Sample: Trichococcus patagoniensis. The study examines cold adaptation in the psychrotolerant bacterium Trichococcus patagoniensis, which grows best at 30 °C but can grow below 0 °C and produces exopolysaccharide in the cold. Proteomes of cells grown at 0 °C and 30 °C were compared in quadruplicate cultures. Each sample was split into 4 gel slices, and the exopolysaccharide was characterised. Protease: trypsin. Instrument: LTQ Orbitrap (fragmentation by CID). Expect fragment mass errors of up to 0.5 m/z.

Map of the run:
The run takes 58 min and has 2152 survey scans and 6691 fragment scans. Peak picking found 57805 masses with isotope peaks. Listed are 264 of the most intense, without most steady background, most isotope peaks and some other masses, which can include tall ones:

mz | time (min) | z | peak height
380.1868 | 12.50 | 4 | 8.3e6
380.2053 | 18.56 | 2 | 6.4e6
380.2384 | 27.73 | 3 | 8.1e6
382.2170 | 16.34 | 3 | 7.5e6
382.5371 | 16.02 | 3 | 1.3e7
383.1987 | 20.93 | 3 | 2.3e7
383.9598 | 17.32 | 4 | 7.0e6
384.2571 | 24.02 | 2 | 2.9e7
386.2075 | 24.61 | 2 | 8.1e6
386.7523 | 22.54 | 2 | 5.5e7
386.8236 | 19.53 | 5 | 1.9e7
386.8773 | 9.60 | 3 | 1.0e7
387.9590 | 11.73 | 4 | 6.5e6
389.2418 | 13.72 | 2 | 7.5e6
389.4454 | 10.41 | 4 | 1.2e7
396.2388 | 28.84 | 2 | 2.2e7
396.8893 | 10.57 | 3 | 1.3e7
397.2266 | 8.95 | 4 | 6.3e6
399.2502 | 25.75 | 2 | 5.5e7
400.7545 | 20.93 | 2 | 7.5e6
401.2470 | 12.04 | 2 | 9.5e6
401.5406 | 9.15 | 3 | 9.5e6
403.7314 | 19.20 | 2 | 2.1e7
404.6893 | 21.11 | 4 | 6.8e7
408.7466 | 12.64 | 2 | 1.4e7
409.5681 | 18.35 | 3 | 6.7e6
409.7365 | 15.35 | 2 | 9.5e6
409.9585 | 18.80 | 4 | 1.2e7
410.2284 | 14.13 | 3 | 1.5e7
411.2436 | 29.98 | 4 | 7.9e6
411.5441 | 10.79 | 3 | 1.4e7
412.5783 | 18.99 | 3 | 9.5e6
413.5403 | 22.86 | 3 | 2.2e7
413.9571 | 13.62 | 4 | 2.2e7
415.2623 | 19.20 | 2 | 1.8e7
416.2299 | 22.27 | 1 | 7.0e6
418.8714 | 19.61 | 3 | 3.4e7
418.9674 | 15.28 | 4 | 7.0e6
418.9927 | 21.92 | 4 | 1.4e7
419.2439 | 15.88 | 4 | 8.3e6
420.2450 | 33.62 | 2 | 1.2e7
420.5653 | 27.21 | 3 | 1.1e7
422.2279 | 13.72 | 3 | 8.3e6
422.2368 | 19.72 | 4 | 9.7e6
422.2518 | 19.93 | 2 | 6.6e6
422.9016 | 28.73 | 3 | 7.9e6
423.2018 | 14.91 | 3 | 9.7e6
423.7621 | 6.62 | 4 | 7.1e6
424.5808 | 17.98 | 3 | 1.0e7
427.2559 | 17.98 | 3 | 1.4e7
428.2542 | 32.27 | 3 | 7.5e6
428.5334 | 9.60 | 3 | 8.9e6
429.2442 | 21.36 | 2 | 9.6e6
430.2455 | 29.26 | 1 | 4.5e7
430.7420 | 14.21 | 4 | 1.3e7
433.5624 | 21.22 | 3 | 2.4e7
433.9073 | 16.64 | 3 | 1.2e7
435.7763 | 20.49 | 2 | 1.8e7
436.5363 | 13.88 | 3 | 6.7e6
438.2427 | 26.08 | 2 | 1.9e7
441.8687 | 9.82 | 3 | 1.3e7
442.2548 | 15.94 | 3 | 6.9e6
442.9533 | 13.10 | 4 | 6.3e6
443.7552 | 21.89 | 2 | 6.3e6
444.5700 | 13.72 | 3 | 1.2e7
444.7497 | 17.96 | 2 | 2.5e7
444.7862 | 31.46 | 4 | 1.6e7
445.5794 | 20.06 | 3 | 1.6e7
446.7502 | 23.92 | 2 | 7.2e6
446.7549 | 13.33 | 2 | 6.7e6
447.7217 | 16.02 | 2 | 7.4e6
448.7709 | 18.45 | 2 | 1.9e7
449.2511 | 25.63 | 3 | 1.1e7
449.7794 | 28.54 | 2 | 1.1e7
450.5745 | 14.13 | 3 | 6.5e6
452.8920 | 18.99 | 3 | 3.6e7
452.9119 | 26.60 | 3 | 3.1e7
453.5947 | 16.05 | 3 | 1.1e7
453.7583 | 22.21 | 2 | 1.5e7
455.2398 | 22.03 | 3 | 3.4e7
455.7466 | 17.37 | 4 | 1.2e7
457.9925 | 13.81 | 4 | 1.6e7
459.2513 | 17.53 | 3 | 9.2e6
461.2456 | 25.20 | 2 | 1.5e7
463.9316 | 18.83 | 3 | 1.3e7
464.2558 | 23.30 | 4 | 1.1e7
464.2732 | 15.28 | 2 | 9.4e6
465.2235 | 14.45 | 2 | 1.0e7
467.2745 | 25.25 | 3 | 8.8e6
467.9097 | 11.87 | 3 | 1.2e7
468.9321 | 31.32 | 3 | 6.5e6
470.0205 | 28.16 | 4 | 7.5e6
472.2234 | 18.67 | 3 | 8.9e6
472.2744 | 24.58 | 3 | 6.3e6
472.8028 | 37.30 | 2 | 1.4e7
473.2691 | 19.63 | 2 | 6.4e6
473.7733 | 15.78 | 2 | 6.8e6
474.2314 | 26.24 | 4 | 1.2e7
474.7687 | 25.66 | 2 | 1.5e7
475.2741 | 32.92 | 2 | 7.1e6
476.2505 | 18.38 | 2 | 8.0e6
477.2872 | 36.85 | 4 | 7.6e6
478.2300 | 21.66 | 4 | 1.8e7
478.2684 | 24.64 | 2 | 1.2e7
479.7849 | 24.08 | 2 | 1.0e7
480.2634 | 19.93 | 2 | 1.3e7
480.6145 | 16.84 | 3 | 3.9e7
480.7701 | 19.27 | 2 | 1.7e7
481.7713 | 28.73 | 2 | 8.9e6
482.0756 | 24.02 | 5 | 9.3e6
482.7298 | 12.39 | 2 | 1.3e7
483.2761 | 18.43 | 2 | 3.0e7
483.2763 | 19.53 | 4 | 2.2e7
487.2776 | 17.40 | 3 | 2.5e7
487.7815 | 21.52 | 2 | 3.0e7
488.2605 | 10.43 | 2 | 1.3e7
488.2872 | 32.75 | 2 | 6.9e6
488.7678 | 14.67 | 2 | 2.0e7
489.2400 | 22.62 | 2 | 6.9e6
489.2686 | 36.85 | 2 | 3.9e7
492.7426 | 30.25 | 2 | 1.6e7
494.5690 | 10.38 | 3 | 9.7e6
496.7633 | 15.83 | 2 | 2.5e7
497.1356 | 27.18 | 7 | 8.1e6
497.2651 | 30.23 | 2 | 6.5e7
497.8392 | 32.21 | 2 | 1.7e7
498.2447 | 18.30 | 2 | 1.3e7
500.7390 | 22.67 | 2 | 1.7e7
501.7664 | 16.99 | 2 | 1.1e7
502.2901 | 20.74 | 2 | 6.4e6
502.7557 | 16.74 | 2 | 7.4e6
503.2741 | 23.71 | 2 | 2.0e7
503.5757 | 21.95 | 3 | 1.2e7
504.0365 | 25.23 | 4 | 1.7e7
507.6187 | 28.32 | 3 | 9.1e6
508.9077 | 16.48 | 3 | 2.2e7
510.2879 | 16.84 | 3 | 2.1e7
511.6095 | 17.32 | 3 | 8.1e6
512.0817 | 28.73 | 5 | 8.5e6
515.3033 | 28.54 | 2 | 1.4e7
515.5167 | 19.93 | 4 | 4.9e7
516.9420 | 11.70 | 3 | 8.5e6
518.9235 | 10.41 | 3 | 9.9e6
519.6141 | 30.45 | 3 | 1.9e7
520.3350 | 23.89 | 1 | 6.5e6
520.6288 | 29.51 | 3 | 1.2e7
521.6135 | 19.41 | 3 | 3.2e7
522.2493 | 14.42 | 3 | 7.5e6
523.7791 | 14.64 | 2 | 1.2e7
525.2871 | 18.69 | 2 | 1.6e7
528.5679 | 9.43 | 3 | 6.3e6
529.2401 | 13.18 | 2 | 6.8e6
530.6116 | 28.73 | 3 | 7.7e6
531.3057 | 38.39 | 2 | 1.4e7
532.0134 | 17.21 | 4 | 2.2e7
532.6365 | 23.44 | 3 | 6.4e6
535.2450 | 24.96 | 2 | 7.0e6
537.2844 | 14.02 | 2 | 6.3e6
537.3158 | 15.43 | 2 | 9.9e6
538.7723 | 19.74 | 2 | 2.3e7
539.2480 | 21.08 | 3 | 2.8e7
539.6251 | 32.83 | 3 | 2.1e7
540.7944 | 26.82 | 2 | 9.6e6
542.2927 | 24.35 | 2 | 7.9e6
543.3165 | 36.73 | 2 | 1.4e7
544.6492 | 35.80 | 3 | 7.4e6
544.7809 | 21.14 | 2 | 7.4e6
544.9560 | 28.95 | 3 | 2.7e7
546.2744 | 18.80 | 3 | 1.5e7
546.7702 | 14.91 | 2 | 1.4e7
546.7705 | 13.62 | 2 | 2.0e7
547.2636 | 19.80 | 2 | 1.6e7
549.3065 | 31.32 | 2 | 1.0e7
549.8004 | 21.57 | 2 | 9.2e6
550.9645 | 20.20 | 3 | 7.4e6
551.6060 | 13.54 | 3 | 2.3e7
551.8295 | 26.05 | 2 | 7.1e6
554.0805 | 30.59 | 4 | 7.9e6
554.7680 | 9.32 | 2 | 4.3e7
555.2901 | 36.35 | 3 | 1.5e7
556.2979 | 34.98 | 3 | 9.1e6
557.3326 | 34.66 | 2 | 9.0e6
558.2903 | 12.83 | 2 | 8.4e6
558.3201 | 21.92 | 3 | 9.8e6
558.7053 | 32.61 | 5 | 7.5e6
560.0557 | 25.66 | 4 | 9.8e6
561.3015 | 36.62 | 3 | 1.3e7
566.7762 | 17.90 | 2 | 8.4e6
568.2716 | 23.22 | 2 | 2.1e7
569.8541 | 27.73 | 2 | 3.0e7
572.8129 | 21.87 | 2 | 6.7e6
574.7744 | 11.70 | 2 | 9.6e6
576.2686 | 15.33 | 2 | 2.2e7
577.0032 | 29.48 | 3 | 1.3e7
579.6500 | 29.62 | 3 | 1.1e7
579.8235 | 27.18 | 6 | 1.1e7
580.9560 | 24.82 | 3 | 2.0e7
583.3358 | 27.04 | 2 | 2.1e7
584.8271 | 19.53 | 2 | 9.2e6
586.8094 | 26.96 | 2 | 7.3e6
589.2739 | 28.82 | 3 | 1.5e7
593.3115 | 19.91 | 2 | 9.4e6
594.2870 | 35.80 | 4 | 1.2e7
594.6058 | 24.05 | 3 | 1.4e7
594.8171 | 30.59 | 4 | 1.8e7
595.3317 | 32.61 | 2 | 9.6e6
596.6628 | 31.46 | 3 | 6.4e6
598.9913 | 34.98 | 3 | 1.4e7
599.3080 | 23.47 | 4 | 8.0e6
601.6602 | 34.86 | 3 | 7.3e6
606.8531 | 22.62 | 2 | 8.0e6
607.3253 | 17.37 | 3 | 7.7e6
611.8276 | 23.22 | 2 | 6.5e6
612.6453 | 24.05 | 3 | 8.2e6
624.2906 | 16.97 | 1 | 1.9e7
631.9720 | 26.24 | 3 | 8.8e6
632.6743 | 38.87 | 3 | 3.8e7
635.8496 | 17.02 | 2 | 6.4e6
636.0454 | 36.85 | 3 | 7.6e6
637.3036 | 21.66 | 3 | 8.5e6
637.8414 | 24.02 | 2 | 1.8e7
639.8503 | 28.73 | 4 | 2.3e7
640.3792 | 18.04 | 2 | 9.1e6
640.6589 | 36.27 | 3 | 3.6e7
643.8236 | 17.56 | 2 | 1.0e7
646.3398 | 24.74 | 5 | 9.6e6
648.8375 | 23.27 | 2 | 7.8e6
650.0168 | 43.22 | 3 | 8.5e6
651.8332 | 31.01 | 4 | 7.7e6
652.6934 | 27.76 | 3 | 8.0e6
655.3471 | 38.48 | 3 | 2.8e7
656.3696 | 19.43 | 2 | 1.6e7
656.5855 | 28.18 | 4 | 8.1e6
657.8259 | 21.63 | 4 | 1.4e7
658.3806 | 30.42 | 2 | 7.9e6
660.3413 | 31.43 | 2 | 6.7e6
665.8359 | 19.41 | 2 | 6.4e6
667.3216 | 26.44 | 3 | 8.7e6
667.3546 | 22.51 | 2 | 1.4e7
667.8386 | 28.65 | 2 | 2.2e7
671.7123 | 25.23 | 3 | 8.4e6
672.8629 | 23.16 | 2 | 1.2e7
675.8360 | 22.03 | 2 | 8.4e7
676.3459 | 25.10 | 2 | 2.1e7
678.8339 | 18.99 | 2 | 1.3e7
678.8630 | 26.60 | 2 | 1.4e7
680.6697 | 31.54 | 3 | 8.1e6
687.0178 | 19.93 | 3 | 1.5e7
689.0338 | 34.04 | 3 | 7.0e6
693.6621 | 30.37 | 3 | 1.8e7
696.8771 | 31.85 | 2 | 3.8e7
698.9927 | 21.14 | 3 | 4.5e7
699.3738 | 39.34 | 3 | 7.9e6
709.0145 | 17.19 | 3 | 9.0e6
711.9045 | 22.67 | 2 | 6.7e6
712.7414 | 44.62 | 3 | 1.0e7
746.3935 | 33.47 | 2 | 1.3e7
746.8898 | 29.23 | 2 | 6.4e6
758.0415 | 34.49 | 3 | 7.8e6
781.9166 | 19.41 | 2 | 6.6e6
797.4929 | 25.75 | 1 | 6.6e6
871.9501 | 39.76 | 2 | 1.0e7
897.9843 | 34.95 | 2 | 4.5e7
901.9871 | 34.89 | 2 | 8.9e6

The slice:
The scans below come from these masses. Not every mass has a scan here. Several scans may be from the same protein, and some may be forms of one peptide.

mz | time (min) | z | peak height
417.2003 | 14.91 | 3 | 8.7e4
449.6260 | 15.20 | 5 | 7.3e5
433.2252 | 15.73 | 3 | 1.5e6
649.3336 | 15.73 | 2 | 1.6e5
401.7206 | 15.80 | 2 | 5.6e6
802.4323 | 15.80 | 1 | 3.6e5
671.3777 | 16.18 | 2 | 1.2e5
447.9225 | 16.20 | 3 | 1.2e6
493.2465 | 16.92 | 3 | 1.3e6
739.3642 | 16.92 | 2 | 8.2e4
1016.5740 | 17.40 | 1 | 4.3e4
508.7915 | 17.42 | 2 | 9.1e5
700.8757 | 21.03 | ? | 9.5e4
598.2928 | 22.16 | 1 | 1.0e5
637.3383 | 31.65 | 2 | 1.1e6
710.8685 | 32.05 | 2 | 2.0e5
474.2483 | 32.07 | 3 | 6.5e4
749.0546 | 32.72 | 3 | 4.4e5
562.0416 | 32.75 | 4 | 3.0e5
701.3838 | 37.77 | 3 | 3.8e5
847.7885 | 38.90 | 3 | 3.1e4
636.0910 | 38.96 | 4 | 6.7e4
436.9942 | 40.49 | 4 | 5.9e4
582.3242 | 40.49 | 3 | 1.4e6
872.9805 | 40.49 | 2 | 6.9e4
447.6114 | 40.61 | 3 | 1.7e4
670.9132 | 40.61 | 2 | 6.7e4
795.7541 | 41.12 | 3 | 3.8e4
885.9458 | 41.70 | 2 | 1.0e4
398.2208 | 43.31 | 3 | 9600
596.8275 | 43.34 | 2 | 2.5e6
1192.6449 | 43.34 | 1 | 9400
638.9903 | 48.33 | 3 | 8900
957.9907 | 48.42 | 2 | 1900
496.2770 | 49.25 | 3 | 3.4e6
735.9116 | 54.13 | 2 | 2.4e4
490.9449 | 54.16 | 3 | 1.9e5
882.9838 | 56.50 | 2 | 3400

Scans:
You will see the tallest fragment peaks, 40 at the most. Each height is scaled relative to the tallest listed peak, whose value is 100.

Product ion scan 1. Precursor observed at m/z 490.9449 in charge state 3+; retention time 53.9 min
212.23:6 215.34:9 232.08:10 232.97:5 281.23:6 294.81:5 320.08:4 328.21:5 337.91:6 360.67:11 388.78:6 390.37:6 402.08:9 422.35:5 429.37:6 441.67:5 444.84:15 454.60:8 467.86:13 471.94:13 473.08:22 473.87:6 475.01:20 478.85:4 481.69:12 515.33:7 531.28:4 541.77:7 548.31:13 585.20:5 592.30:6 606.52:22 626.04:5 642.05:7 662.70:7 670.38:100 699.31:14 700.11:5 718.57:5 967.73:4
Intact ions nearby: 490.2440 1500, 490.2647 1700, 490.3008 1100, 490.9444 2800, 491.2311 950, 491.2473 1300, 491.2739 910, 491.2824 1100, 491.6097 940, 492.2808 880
Interpretation: MGAEVFHALAAILK
Reliability: very high, 99%
Labelled peaks: {"a3": 232.08, "b9²⁺": 478.85, "y5": 515.33, "y10²⁺": 541.77, "y11²⁺ or b12²⁺": 606.52, "y12²⁺": 642.05, "y13²⁺": 670.38, "y7": 699.31, "y7+i": 700.11}

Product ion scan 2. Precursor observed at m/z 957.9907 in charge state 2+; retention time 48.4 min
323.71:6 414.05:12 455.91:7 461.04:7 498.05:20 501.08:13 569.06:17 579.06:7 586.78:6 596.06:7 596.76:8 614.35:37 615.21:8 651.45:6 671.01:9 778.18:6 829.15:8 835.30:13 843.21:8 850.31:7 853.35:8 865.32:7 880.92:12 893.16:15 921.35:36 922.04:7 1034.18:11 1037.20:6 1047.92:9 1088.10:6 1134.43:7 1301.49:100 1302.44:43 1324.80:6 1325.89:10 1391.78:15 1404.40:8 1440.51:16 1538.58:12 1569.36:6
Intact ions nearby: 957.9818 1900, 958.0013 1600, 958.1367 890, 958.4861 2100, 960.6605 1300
Interpretation: AADNEIPAVIAFELNDGR
Reliability: high, 90%
Labelled peaks: {"y4": 461.04, "b5": 501.08, "b6-H2O": 596.06, "b6": 614.35, "b6+i": 615.21, "y12²⁺": 651.45, "y15²⁺": 829.15, "y7": 850.31, "a9": 853.35, "y8": 921.35, "y9": 1034.18, "y12": 1301.49, "y12+i": 1302.44, "b13-NH3": 1324.80}

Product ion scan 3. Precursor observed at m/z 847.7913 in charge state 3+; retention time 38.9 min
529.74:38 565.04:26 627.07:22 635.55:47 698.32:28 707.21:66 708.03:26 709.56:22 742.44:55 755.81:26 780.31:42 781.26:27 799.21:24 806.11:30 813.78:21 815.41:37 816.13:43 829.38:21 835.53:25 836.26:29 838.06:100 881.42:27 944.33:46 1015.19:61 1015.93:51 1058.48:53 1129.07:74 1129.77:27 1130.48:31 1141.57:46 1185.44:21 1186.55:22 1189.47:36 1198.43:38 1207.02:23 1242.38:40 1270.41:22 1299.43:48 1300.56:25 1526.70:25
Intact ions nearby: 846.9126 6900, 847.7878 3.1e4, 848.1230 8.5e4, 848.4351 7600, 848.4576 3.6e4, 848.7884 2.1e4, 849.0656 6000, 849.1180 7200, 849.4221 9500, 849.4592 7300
Interpretation: RIPANIDYDAINGIANEAKQNLK
Reliability: high, 90%
Labelled peaks: {"b9²⁺": 529.74, "b10²⁺ or y10²⁺": 565.04, "b13²⁺ or y13²⁺": 707.21, "y14²⁺": 742.44, "b7": 780.31, "b7+i": 781.26, "b15²⁺ or b22³⁺": 799.21, "y16²⁺": 881.42, "y8": 944.33, "y9": 1015.19, "b9": 1058.48, "b21²⁺": 1141.57, "y11": 1185.44, "b22²⁺": 1198.43, "b11": 1242.38, "y12": 1299.43, "y12+i": 1300.56, "b14": 1526.70}

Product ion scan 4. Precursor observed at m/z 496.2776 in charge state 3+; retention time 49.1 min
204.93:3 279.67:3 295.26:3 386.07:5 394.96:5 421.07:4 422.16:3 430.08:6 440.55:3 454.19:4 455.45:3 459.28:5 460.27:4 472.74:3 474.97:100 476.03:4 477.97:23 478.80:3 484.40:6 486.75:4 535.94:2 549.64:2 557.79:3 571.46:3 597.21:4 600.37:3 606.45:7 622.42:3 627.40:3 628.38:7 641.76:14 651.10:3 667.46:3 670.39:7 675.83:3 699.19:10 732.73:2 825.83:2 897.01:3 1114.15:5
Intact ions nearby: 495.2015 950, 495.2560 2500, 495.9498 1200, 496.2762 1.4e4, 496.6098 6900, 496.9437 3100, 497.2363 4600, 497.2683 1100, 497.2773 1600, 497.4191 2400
Compared with scan 1, this peptide measures about 16.00 Da heavier. The peaks in common include that scan's y7, y12²⁺ and y13²⁺. Shifted by that mass, divided by the ion's charge: that scan's b9²⁺ to 486.75.
Interpretation: M[+15.9949]GAEVFHALAAILK
Reliability: very high, 99%
Labelled peaks: {"b2": 204.93, "b8²⁺": 430.08, "b9-H2O²⁺ or b9-NH3²⁺": 477.97, "b9²⁺": 486.75, "b11²⁺": 557.79, "y11²⁺": 606.45, "y6": 628.38, "y12²⁺": 641.76, "b6": 651.10, "y13²⁺": 670.39, "y7": 699.19}

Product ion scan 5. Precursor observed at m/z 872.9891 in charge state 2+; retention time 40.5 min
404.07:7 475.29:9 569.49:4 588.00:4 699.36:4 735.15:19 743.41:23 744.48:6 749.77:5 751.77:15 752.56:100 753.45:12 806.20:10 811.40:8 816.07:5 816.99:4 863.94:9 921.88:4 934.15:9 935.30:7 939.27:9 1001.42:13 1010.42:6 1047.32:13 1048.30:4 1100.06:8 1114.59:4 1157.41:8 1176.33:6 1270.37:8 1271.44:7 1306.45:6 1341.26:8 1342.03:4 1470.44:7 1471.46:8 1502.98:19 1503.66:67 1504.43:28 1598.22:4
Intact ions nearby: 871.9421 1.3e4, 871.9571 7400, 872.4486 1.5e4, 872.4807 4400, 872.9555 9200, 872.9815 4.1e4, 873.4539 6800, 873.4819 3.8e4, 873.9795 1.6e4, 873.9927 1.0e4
Interpretation: LKPTEELQAFLAEQK
Reliability: very high, 99%
Labelled peaks: {"y3": 404.07, "y4": 475.29, "y5": 588.00, "y6": 735.15, "y13-H2O²⁺": 743.41, "y13²⁺": 752.56, "y7": 806.20, "b7": 811.40, "y14²⁺": 816.07, "precursor-H2O²⁺": 863.94, "y8": 934.15, "b8": 939.27, "b9": 1010.42, "y9": 1047.32, "y9+i": 1048.30, "b10": 1157.41, "y10": 1176.33, "b11": 1270.37, "b11+i": 1271.44, "b12": 1341.26, "b13": 1470.44, "y13": 1503.66}

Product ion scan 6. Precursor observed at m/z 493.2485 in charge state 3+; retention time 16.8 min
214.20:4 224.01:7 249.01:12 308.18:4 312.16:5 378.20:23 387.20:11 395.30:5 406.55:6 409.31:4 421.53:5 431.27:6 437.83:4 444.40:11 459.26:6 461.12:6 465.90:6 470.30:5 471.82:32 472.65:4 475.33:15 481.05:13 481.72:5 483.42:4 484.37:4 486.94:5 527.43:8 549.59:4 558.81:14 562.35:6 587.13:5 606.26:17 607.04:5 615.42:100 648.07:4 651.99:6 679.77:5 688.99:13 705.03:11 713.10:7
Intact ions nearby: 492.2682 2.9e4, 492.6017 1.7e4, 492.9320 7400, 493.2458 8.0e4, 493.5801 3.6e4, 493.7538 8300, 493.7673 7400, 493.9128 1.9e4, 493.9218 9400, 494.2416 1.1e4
Interpretation: TM[+15.9949]IDLDGTPNKEK
Reliability: very high, 99%
Labelled peaks: {"b2": 249.01, "y7-H2O²⁺": 378.20, "y7²⁺ or y3-NH3": 387.20, "b9-H2O²⁺": 471.82, "b9²⁺": 481.05, "y10²⁺": 558.81, "y11-H2O²⁺": 606.26, "y5 or y11²⁺": 615.42, "y12²⁺": 688.99, "b6": 705.03}

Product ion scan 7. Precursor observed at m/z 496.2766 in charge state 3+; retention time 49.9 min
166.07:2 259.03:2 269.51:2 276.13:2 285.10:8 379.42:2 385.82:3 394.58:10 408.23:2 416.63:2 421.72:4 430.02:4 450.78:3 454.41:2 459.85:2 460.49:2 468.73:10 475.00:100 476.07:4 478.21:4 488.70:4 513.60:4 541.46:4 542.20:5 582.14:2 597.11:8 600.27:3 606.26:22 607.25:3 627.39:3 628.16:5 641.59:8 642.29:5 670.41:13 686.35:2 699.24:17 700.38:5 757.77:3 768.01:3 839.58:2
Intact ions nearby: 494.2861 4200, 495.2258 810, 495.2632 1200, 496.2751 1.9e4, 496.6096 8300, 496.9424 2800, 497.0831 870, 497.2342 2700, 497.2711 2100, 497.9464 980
Same precursor as scan 4. Recurring here: that scan's y7, y11²⁺, y12²⁺ and y13²⁺.
Interpretation: M[+15.9949]GAEVFHALAAILK
Reliability: high, 90%
Labelled peaks: {"b3": 276.13, "b7²⁺": 394.58, "y11²⁺": 606.26, "y12²⁺": 641.59, "y13²⁺": 670.41, "y7": 699.24, "y7+i": 700.38}

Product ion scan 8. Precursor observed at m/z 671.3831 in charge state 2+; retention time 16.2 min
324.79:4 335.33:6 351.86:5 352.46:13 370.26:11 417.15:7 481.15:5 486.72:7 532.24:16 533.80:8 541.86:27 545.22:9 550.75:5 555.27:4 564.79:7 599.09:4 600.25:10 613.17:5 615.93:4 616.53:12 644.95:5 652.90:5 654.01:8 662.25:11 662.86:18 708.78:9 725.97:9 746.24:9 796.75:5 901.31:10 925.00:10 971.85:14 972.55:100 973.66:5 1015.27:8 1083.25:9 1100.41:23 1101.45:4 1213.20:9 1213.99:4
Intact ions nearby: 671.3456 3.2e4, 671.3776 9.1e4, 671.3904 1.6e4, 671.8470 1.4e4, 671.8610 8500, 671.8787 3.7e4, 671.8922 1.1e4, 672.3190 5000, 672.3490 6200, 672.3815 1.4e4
Interpretation: KIQPETIAQASR
Reliability: very high, 99%
Labelled peaks: {"b3": 370.26, "y9²⁺": 486.72, "y5": 532.24, "y10-H2O²⁺": 541.86, "y10²⁺": 550.75, "precursor-H2O²⁺": 662.25, "y7": 746.24, "y9": 972.55, "y9+i": 973.66, "y10": 1100.41, "y10+i": 1101.45}

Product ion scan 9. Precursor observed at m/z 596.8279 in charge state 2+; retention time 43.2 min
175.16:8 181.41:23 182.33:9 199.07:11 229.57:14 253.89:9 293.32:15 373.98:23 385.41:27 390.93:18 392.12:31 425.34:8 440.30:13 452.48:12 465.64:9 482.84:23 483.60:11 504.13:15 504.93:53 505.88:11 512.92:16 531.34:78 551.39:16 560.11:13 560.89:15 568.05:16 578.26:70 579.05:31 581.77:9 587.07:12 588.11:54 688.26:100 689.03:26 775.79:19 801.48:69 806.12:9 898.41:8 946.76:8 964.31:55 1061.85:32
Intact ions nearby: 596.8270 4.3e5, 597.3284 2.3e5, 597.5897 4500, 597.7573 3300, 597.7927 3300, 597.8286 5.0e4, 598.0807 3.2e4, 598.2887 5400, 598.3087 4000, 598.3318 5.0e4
Interpretation: MPYITDILAR
Reliability: very high, 99%
Labelled peaks: {"y1": 175.16, "b3-H2O": 373.98, "b3": 392.12, "y8²⁺": 482.84, "b4": 504.93, "b4+i": 505.88, "y9²⁺": 531.34, "precursor-H2O²⁺": 588.11, "y6": 688.26, "y7": 801.48, "y8": 964.31, "y9": 1061.85}

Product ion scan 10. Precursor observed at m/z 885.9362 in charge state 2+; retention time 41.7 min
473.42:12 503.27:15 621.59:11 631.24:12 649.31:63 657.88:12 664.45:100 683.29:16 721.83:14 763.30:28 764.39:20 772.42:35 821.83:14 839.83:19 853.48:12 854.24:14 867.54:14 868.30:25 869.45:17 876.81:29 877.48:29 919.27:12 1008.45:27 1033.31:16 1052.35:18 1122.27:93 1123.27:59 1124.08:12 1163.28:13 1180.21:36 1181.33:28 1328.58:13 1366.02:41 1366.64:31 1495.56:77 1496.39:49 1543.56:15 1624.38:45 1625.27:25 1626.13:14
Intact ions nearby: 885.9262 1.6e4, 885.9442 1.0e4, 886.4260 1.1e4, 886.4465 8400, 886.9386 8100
Interpretation: GAVTDFFNRNPFEEK
Reliability: very high, 99%
Labelled peaks: {"y5-H2O": 631.24, "y5": 649.31, "y10²⁺": 664.45, "y11²⁺": 721.83, "y6": 763.30, "y12²⁺": 772.42, "y13²⁺": 821.83, "precursor-H2O²⁺": 876.81, "y7": 919.27, "b9": 1008.45, "y8": 1033.31, "b10": 1122.27, "b10+i": 1123.27, "y9": 1180.21, "y9+i": 1181.33, "b12": 1366.64, "b13": 1495.56, "b13+i": 1496.39, "y12": 1543.56, "b14": 1624.38, "b14+i": 1625.27}

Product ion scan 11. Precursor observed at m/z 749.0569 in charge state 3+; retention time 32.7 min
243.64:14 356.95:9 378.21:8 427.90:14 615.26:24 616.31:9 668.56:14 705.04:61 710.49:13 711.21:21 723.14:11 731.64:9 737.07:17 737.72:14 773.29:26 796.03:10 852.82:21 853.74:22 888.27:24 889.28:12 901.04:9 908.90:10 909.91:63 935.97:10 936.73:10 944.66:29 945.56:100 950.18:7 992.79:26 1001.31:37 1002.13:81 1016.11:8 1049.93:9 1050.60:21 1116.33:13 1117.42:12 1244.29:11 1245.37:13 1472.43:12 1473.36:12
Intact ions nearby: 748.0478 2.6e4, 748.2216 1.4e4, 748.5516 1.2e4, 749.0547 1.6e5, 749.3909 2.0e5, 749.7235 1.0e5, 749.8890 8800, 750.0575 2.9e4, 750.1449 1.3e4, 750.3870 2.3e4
Interpretation: DQLAIDKTMIDLDGTPNKEK
Reliability: very high, 99%
Labelled peaks: {"b3": 356.95, "b4": 427.90, "y5 or y11²⁺": 615.26, "y13²⁺": 731.64, "b13²⁺": 737.07, "y7": 773.29, "y15²⁺": 852.82, "y8": 888.27, "y8+i": 889.28, "y16²⁺": 909.91, "y17-H2O²⁺": 935.97, "y17²⁺": 944.66, "y9": 1001.31, "b9": 1016.11, "b19²⁺": 1049.93, "y10": 1116.33, "b11": 1244.29, "b13": 1472.43, "b13+i": 1473.36}

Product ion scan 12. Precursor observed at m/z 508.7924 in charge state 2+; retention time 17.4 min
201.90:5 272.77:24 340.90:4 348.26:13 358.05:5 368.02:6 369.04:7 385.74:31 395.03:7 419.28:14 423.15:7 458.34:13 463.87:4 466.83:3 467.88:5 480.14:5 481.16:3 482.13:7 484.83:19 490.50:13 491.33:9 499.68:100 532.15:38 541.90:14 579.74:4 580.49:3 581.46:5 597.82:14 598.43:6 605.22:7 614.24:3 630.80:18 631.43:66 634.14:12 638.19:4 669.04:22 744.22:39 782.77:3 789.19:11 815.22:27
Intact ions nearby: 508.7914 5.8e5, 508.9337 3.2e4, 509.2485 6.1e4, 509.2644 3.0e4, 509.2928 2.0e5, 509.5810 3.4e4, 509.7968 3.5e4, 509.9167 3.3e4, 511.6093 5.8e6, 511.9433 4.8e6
Interpretation: SNAIVLANSK
Reliability: very high, 99%
Labelled peaks: {"b2": 201.90, "b3": 272.77, "a4": 358.05, "b4-H2O": 368.02, "b4-NH3": 369.04, "b4": 385.74, "y4": 419.28, "b5-NH3": 467.88, "b5": 484.83, "precursor-H2O²⁺": 499.68, "y5": 532.15, "y6-NH3": 614.24, "y6": 631.43, "b7": 669.04, "y7": 744.22, "y8": 815.22}

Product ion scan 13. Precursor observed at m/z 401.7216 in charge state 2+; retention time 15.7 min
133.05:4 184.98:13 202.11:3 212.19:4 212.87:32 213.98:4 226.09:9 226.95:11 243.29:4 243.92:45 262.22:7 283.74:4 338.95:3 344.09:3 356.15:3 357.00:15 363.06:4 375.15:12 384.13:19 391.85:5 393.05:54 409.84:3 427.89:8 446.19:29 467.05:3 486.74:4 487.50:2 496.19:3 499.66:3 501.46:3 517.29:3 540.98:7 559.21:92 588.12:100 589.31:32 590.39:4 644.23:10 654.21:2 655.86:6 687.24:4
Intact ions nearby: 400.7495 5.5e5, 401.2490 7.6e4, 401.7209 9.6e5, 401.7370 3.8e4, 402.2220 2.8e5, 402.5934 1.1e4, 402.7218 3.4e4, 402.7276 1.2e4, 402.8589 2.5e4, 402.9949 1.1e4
Interpretation: DQLAIDK
Reliability: very high, 99%
Labelled peaks: {"b2-H2O": 226.09, "b2-NH3": 226.95, "b2": 243.92, "b3-H2O": 338.95, "y6²⁺": 344.09, "b3": 357.00, "y3": 375.15, "precursor-H2O²⁺": 393.05, "b4": 427.89, "y4": 446.19, "y5": 559.21, "y6": 687.24}

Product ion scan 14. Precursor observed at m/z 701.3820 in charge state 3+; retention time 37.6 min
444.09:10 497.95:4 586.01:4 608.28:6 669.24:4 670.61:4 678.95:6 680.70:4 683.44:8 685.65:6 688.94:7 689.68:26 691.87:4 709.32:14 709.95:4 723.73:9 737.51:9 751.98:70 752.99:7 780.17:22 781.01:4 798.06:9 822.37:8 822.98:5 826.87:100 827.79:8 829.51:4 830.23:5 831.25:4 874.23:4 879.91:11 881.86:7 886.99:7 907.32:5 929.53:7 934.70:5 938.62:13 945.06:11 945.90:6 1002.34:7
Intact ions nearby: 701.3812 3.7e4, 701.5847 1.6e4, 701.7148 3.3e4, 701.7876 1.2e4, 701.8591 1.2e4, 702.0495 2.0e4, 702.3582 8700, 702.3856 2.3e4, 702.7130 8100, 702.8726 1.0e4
Interpretation: IIIGDLVYSSGPNNSQPSIK
Reliability: high, 90%
Labelled peaks: {"y4 or y8²⁺": 444.09, "y13²⁺": 689.68, "y18²⁺": 938.62}

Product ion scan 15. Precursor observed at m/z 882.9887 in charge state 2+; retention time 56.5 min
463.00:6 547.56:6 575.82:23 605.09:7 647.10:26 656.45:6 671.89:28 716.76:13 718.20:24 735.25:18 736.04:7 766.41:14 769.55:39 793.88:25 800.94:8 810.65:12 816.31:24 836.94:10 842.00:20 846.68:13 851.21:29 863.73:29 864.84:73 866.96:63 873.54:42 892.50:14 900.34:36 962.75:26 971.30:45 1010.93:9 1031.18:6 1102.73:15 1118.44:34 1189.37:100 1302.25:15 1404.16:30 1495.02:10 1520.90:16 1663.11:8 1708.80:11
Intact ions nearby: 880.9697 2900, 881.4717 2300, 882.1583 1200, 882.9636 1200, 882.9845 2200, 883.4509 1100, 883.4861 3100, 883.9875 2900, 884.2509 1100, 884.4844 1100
Interpretation: YEGLIAFAPFEVALPK
Reliability: high, 90%
Labelled peaks: {"b4": 463.00, "b5": 575.82, "b6": 647.10, "y6": 656.45, "precursor-H2O²⁺": 873.54, "y8": 900.34, "y9": 971.30, "y10": 1118.44, "y11": 1189.37, "y12": 1302.25}

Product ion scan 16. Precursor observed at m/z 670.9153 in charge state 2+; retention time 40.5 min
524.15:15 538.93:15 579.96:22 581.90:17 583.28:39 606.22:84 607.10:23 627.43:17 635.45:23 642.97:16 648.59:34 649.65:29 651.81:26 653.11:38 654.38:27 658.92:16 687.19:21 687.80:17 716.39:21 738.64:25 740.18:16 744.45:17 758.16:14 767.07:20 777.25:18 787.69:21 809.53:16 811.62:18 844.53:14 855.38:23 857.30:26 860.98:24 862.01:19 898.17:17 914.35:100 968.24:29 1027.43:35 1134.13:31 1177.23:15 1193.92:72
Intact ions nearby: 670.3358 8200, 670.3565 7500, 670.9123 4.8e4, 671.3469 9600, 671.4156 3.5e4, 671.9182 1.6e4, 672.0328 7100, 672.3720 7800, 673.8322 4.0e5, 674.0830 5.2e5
Interpretation: AIELGVANSILIK
Reliability: very high, 99%
Labelled peaks: {"b6": 583.28, "y12²⁺": 635.45, "b7": 654.38, "y6": 687.19, "y7-H2O or a8": 740.18, "y7": 758.16, "b9": 855.38, "y8": 857.30, "y9": 914.35, "b10": 968.24, "y10": 1027.43}

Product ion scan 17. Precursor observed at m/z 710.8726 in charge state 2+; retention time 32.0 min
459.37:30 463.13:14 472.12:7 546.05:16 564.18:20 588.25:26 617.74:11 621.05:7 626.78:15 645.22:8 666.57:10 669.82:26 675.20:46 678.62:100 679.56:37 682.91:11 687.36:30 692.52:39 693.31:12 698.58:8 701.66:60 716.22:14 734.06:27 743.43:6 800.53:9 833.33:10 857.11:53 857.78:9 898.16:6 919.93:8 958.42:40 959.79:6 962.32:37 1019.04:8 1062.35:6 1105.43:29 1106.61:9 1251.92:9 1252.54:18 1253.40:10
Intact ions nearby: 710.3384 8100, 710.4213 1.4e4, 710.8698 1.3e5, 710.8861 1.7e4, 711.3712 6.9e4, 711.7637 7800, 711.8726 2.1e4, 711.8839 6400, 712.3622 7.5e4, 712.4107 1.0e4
Interpretation: APM[+15.9949]FTGIVEGVGAR
Reliability: very high, 99%
Labelled peaks: {"y5": 459.37, "b4": 463.13, "b5-H2O": 546.05, "b5": 564.18, "y6": 588.25, "y12-H2O²⁺": 617.74, "b6": 621.05, "y12²⁺": 626.78, "y13²⁺": 675.20, "y7": 687.36, "precursor-H2O²⁺": 701.66, "b7-H2O": 716.22, "y8": 800.53, "b8": 833.33, "y10": 958.42, "b9": 962.32, "y11": 1105.43, "y11+i": 1106.61, "y12": 1252.54, "y12+i": 1253.40}

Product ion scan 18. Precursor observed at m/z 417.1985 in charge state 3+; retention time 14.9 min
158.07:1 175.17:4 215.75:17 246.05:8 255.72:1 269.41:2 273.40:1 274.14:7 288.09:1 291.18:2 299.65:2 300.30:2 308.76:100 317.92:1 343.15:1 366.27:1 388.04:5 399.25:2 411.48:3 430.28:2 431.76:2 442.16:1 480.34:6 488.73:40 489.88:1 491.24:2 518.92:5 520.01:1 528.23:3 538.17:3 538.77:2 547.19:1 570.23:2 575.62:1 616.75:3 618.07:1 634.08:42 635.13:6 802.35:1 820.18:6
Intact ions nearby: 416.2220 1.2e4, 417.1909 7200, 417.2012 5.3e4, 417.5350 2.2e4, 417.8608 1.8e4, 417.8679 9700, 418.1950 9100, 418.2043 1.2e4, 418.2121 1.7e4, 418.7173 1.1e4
Interpretation: not identified

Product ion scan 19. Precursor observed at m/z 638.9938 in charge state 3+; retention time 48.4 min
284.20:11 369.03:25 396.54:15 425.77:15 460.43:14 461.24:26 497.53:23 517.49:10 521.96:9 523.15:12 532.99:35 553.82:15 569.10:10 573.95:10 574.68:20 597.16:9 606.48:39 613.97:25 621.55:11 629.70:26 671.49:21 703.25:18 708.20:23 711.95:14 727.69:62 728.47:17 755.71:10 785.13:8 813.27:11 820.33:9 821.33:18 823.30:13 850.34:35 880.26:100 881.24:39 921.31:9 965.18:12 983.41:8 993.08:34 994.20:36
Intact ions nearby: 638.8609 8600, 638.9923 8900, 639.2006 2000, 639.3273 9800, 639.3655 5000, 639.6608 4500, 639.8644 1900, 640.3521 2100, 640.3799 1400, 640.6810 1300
Interpretation: AADNEIPAVIAFELNDGR
Reliability: high, 90%
Labelled peaks: {"y7²⁺": 425.77, "y4 or y8²⁺": 461.24, "b11²⁺": 532.99, "b6-NH3": 597.16, "b12²⁺": 606.48, "b13²⁺": 671.49, "y6": 703.25, "y13²⁺": 708.20, "b14²⁺": 727.69, "b15²⁺": 785.13, "y7": 850.34, "y8": 921.31, "b10": 994.20}

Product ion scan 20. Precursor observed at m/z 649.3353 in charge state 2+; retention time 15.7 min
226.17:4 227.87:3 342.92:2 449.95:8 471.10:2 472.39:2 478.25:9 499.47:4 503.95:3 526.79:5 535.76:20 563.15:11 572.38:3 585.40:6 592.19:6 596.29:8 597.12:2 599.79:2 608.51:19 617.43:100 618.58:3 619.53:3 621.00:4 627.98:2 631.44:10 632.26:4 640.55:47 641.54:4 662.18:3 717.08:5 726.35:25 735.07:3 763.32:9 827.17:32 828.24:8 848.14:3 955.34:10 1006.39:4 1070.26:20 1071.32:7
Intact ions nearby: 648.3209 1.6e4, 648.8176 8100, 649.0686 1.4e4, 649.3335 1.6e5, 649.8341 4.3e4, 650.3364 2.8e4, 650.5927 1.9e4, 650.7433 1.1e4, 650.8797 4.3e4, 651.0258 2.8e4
Interpretation: NIDKTYIQM[+15.9949]R
Reliability: very high, 99%
Labelled peaks: {"b2": 227.87, "b3": 342.92, "y3": 449.95, "b4": 471.10, "y7²⁺": 478.25, "y8²⁺": 535.76, "y4": 563.15, "y9²⁺": 592.19, "precursor-H2O²⁺": 640.55, "b6-H2O": 717.08, "y5": 726.35, "b6": 735.07, "y6": 827.17, "y6+i": 828.24, "b7": 848.14, "y7": 955.34, "y8": 1070.26, "y8+i": 1071.32}

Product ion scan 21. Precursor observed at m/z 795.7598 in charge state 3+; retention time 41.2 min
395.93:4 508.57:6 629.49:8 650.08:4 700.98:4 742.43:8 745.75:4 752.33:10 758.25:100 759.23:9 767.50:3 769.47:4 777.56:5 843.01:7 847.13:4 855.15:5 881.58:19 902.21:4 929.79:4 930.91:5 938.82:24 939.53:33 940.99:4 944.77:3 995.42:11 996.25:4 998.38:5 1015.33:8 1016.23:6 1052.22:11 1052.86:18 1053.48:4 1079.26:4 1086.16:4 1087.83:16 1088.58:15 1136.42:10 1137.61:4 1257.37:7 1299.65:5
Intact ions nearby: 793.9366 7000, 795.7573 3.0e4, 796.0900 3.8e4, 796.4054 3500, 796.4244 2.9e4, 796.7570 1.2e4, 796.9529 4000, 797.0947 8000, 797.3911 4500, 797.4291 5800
Relative to scan 3, the neutral mass is about 156.09 Da lighter. Shared peaks include scan 3's y9, y12, y14²⁺ and y16²⁺. Moved by the same mass: that scan's b9 to 902.21 (b8 here).
Interpretation: IPANIDYDAINGIANEAKQNLK
Reliability: very high, 99%
Labelled peaks: {"y12²⁺": 650.08, "y14²⁺": 742.43, "y21-H2O³⁺ or y21-NH3³⁺": 752.33, "y21³⁺": 758.25, "b16²⁺": 843.01, "y16²⁺": 881.58, "b8": 902.21, "y17-H2O²⁺": 929.79, "y17²⁺": 938.82, "y18²⁺": 995.42, "y9-NH3": 998.38, "y9": 1015.33, "y9+i": 1016.23, "y19²⁺": 1052.86, "y20²⁺": 1087.83, "y21²⁺": 1136.42, "b12": 1257.37, "y12": 1299.65}

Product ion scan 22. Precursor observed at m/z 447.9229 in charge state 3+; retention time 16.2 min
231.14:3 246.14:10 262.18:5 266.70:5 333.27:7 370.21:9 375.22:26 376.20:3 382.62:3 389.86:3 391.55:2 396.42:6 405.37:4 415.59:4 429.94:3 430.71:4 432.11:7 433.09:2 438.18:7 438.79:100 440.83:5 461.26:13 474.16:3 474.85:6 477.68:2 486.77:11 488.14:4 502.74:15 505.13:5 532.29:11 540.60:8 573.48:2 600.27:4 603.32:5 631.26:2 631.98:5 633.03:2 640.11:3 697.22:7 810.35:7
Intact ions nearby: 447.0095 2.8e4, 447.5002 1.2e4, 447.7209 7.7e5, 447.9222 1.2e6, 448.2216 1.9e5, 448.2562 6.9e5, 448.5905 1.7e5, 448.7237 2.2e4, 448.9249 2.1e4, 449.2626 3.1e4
The same neutral mass as scan 8, at another charge and at about the same time. The peaks in common include scan 8's b3, y5 and y9²⁺.
Interpretation: KIQPETIAQASR
Reliability: very high, 99%
Labelled peaks: {"y4²⁺": 231.14, "y2": 262.18, "y3": 333.27, "b3": 370.21, "y4": 461.26, "y9²⁺": 486.77, "y5": 532.29, "b10²⁺": 540.60}

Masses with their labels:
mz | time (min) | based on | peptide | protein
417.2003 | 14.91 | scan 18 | unknown | -
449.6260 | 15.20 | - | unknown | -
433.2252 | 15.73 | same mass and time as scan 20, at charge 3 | NIDKTYIQM[+15.9949]R | mnmG
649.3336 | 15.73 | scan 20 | NIDKTYIQM[+15.9949]R | mnmG
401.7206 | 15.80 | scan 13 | DQLAIDK | eno
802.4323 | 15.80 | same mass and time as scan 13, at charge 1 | DQLAIDK | eno
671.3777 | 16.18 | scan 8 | KIQPETIAQASR | mnmG
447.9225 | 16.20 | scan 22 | KIQPETIAQASR | mnmG
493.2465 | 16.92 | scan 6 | TM[+15.9949]IDLDGTPNKEK | eno
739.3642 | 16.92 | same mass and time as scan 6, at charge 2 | TM[+15.9949]IDLDGTPNKEK | eno
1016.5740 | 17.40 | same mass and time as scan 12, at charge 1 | SNAIVLANSK | purH
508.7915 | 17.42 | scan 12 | SNAIVLANSK | purH
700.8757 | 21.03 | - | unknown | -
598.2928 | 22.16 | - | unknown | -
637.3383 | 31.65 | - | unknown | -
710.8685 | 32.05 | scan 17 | APM[+15.9949]FTGIVEGVGAR | mnmG
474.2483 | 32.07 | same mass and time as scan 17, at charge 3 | APM[+15.9949]FTGIVEGVGAR | mnmG
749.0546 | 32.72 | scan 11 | DQLAIDKTMIDLDGTPNKEK | eno
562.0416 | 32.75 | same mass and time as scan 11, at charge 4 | DQLAIDKTMIDLDGTPNKEK | eno
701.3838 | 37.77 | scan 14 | IIIGDLVYSSGPNNSQPSIK | mnmG
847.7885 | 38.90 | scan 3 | RIPANIDYDAINGIANEAKQNLK | mnmG
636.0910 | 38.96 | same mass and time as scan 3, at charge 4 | RIPANIDYDAINGIANEAKQNLK | mnmG
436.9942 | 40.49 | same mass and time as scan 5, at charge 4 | LKPTEELQAFLAEQK | mnmG
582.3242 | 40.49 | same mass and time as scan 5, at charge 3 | LKPTEELQAFLAEQK | mnmG
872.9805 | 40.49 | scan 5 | LKPTEELQAFLAEQK | mnmG
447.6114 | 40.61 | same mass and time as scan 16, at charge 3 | AIELGVANSILIK | eno
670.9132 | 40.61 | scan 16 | AIELGVANSILIK | eno
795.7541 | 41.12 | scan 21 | IPANIDYDAINGIANEAKQNLK | mnmG
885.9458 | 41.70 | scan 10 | GAVTDFFNRNPFEEK | ilvD
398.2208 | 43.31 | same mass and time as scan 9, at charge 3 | MPYITDILAR | eno
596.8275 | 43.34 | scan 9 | MPYITDILAR | eno
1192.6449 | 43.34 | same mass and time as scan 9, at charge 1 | MPYITDILAR | eno
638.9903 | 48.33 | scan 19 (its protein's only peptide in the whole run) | AADNEIPAVIAFELNDGR | Uncharacterized protein (UPF0371 family) (A0A2T5I9Z1) (rests on one peptide)
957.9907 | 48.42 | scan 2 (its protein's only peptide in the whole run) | AADNEIPAVIAFELNDGR | Uncharacterized protein (UPF0371 family) (A0A2T5I9Z1) (rests on one peptide)
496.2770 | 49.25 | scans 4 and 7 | M[+15.9949]GAEVFHALAAILK | eno
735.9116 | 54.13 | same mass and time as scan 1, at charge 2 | MGAEVFHALAAILK | eno
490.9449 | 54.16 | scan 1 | MGAEVFHALAAILK | eno
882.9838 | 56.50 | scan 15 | YEGLIAFAPFEVALPK | mnmG

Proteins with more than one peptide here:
- Scans 1, 4, 6, 7, 9, 11, 13 and 16: 6 peptides of Enolase (eno, A0A2T5IN80). These scans cover residues 1-10, 86-105, 181-194 and 328-340 of its 432 residues.
- Scans 3, 5, 8, 14, 15, 17, 20, 21 and 22: 8 peptides of tRNA uridine 5-carboxymethylaminomethyl modification enzyme MnmG (mnmG, A0A2T5IIG2). These scans cover residues 75-84, 165-184, 265-278, 488-502, 523-538 and 571-605 of its 631 residues.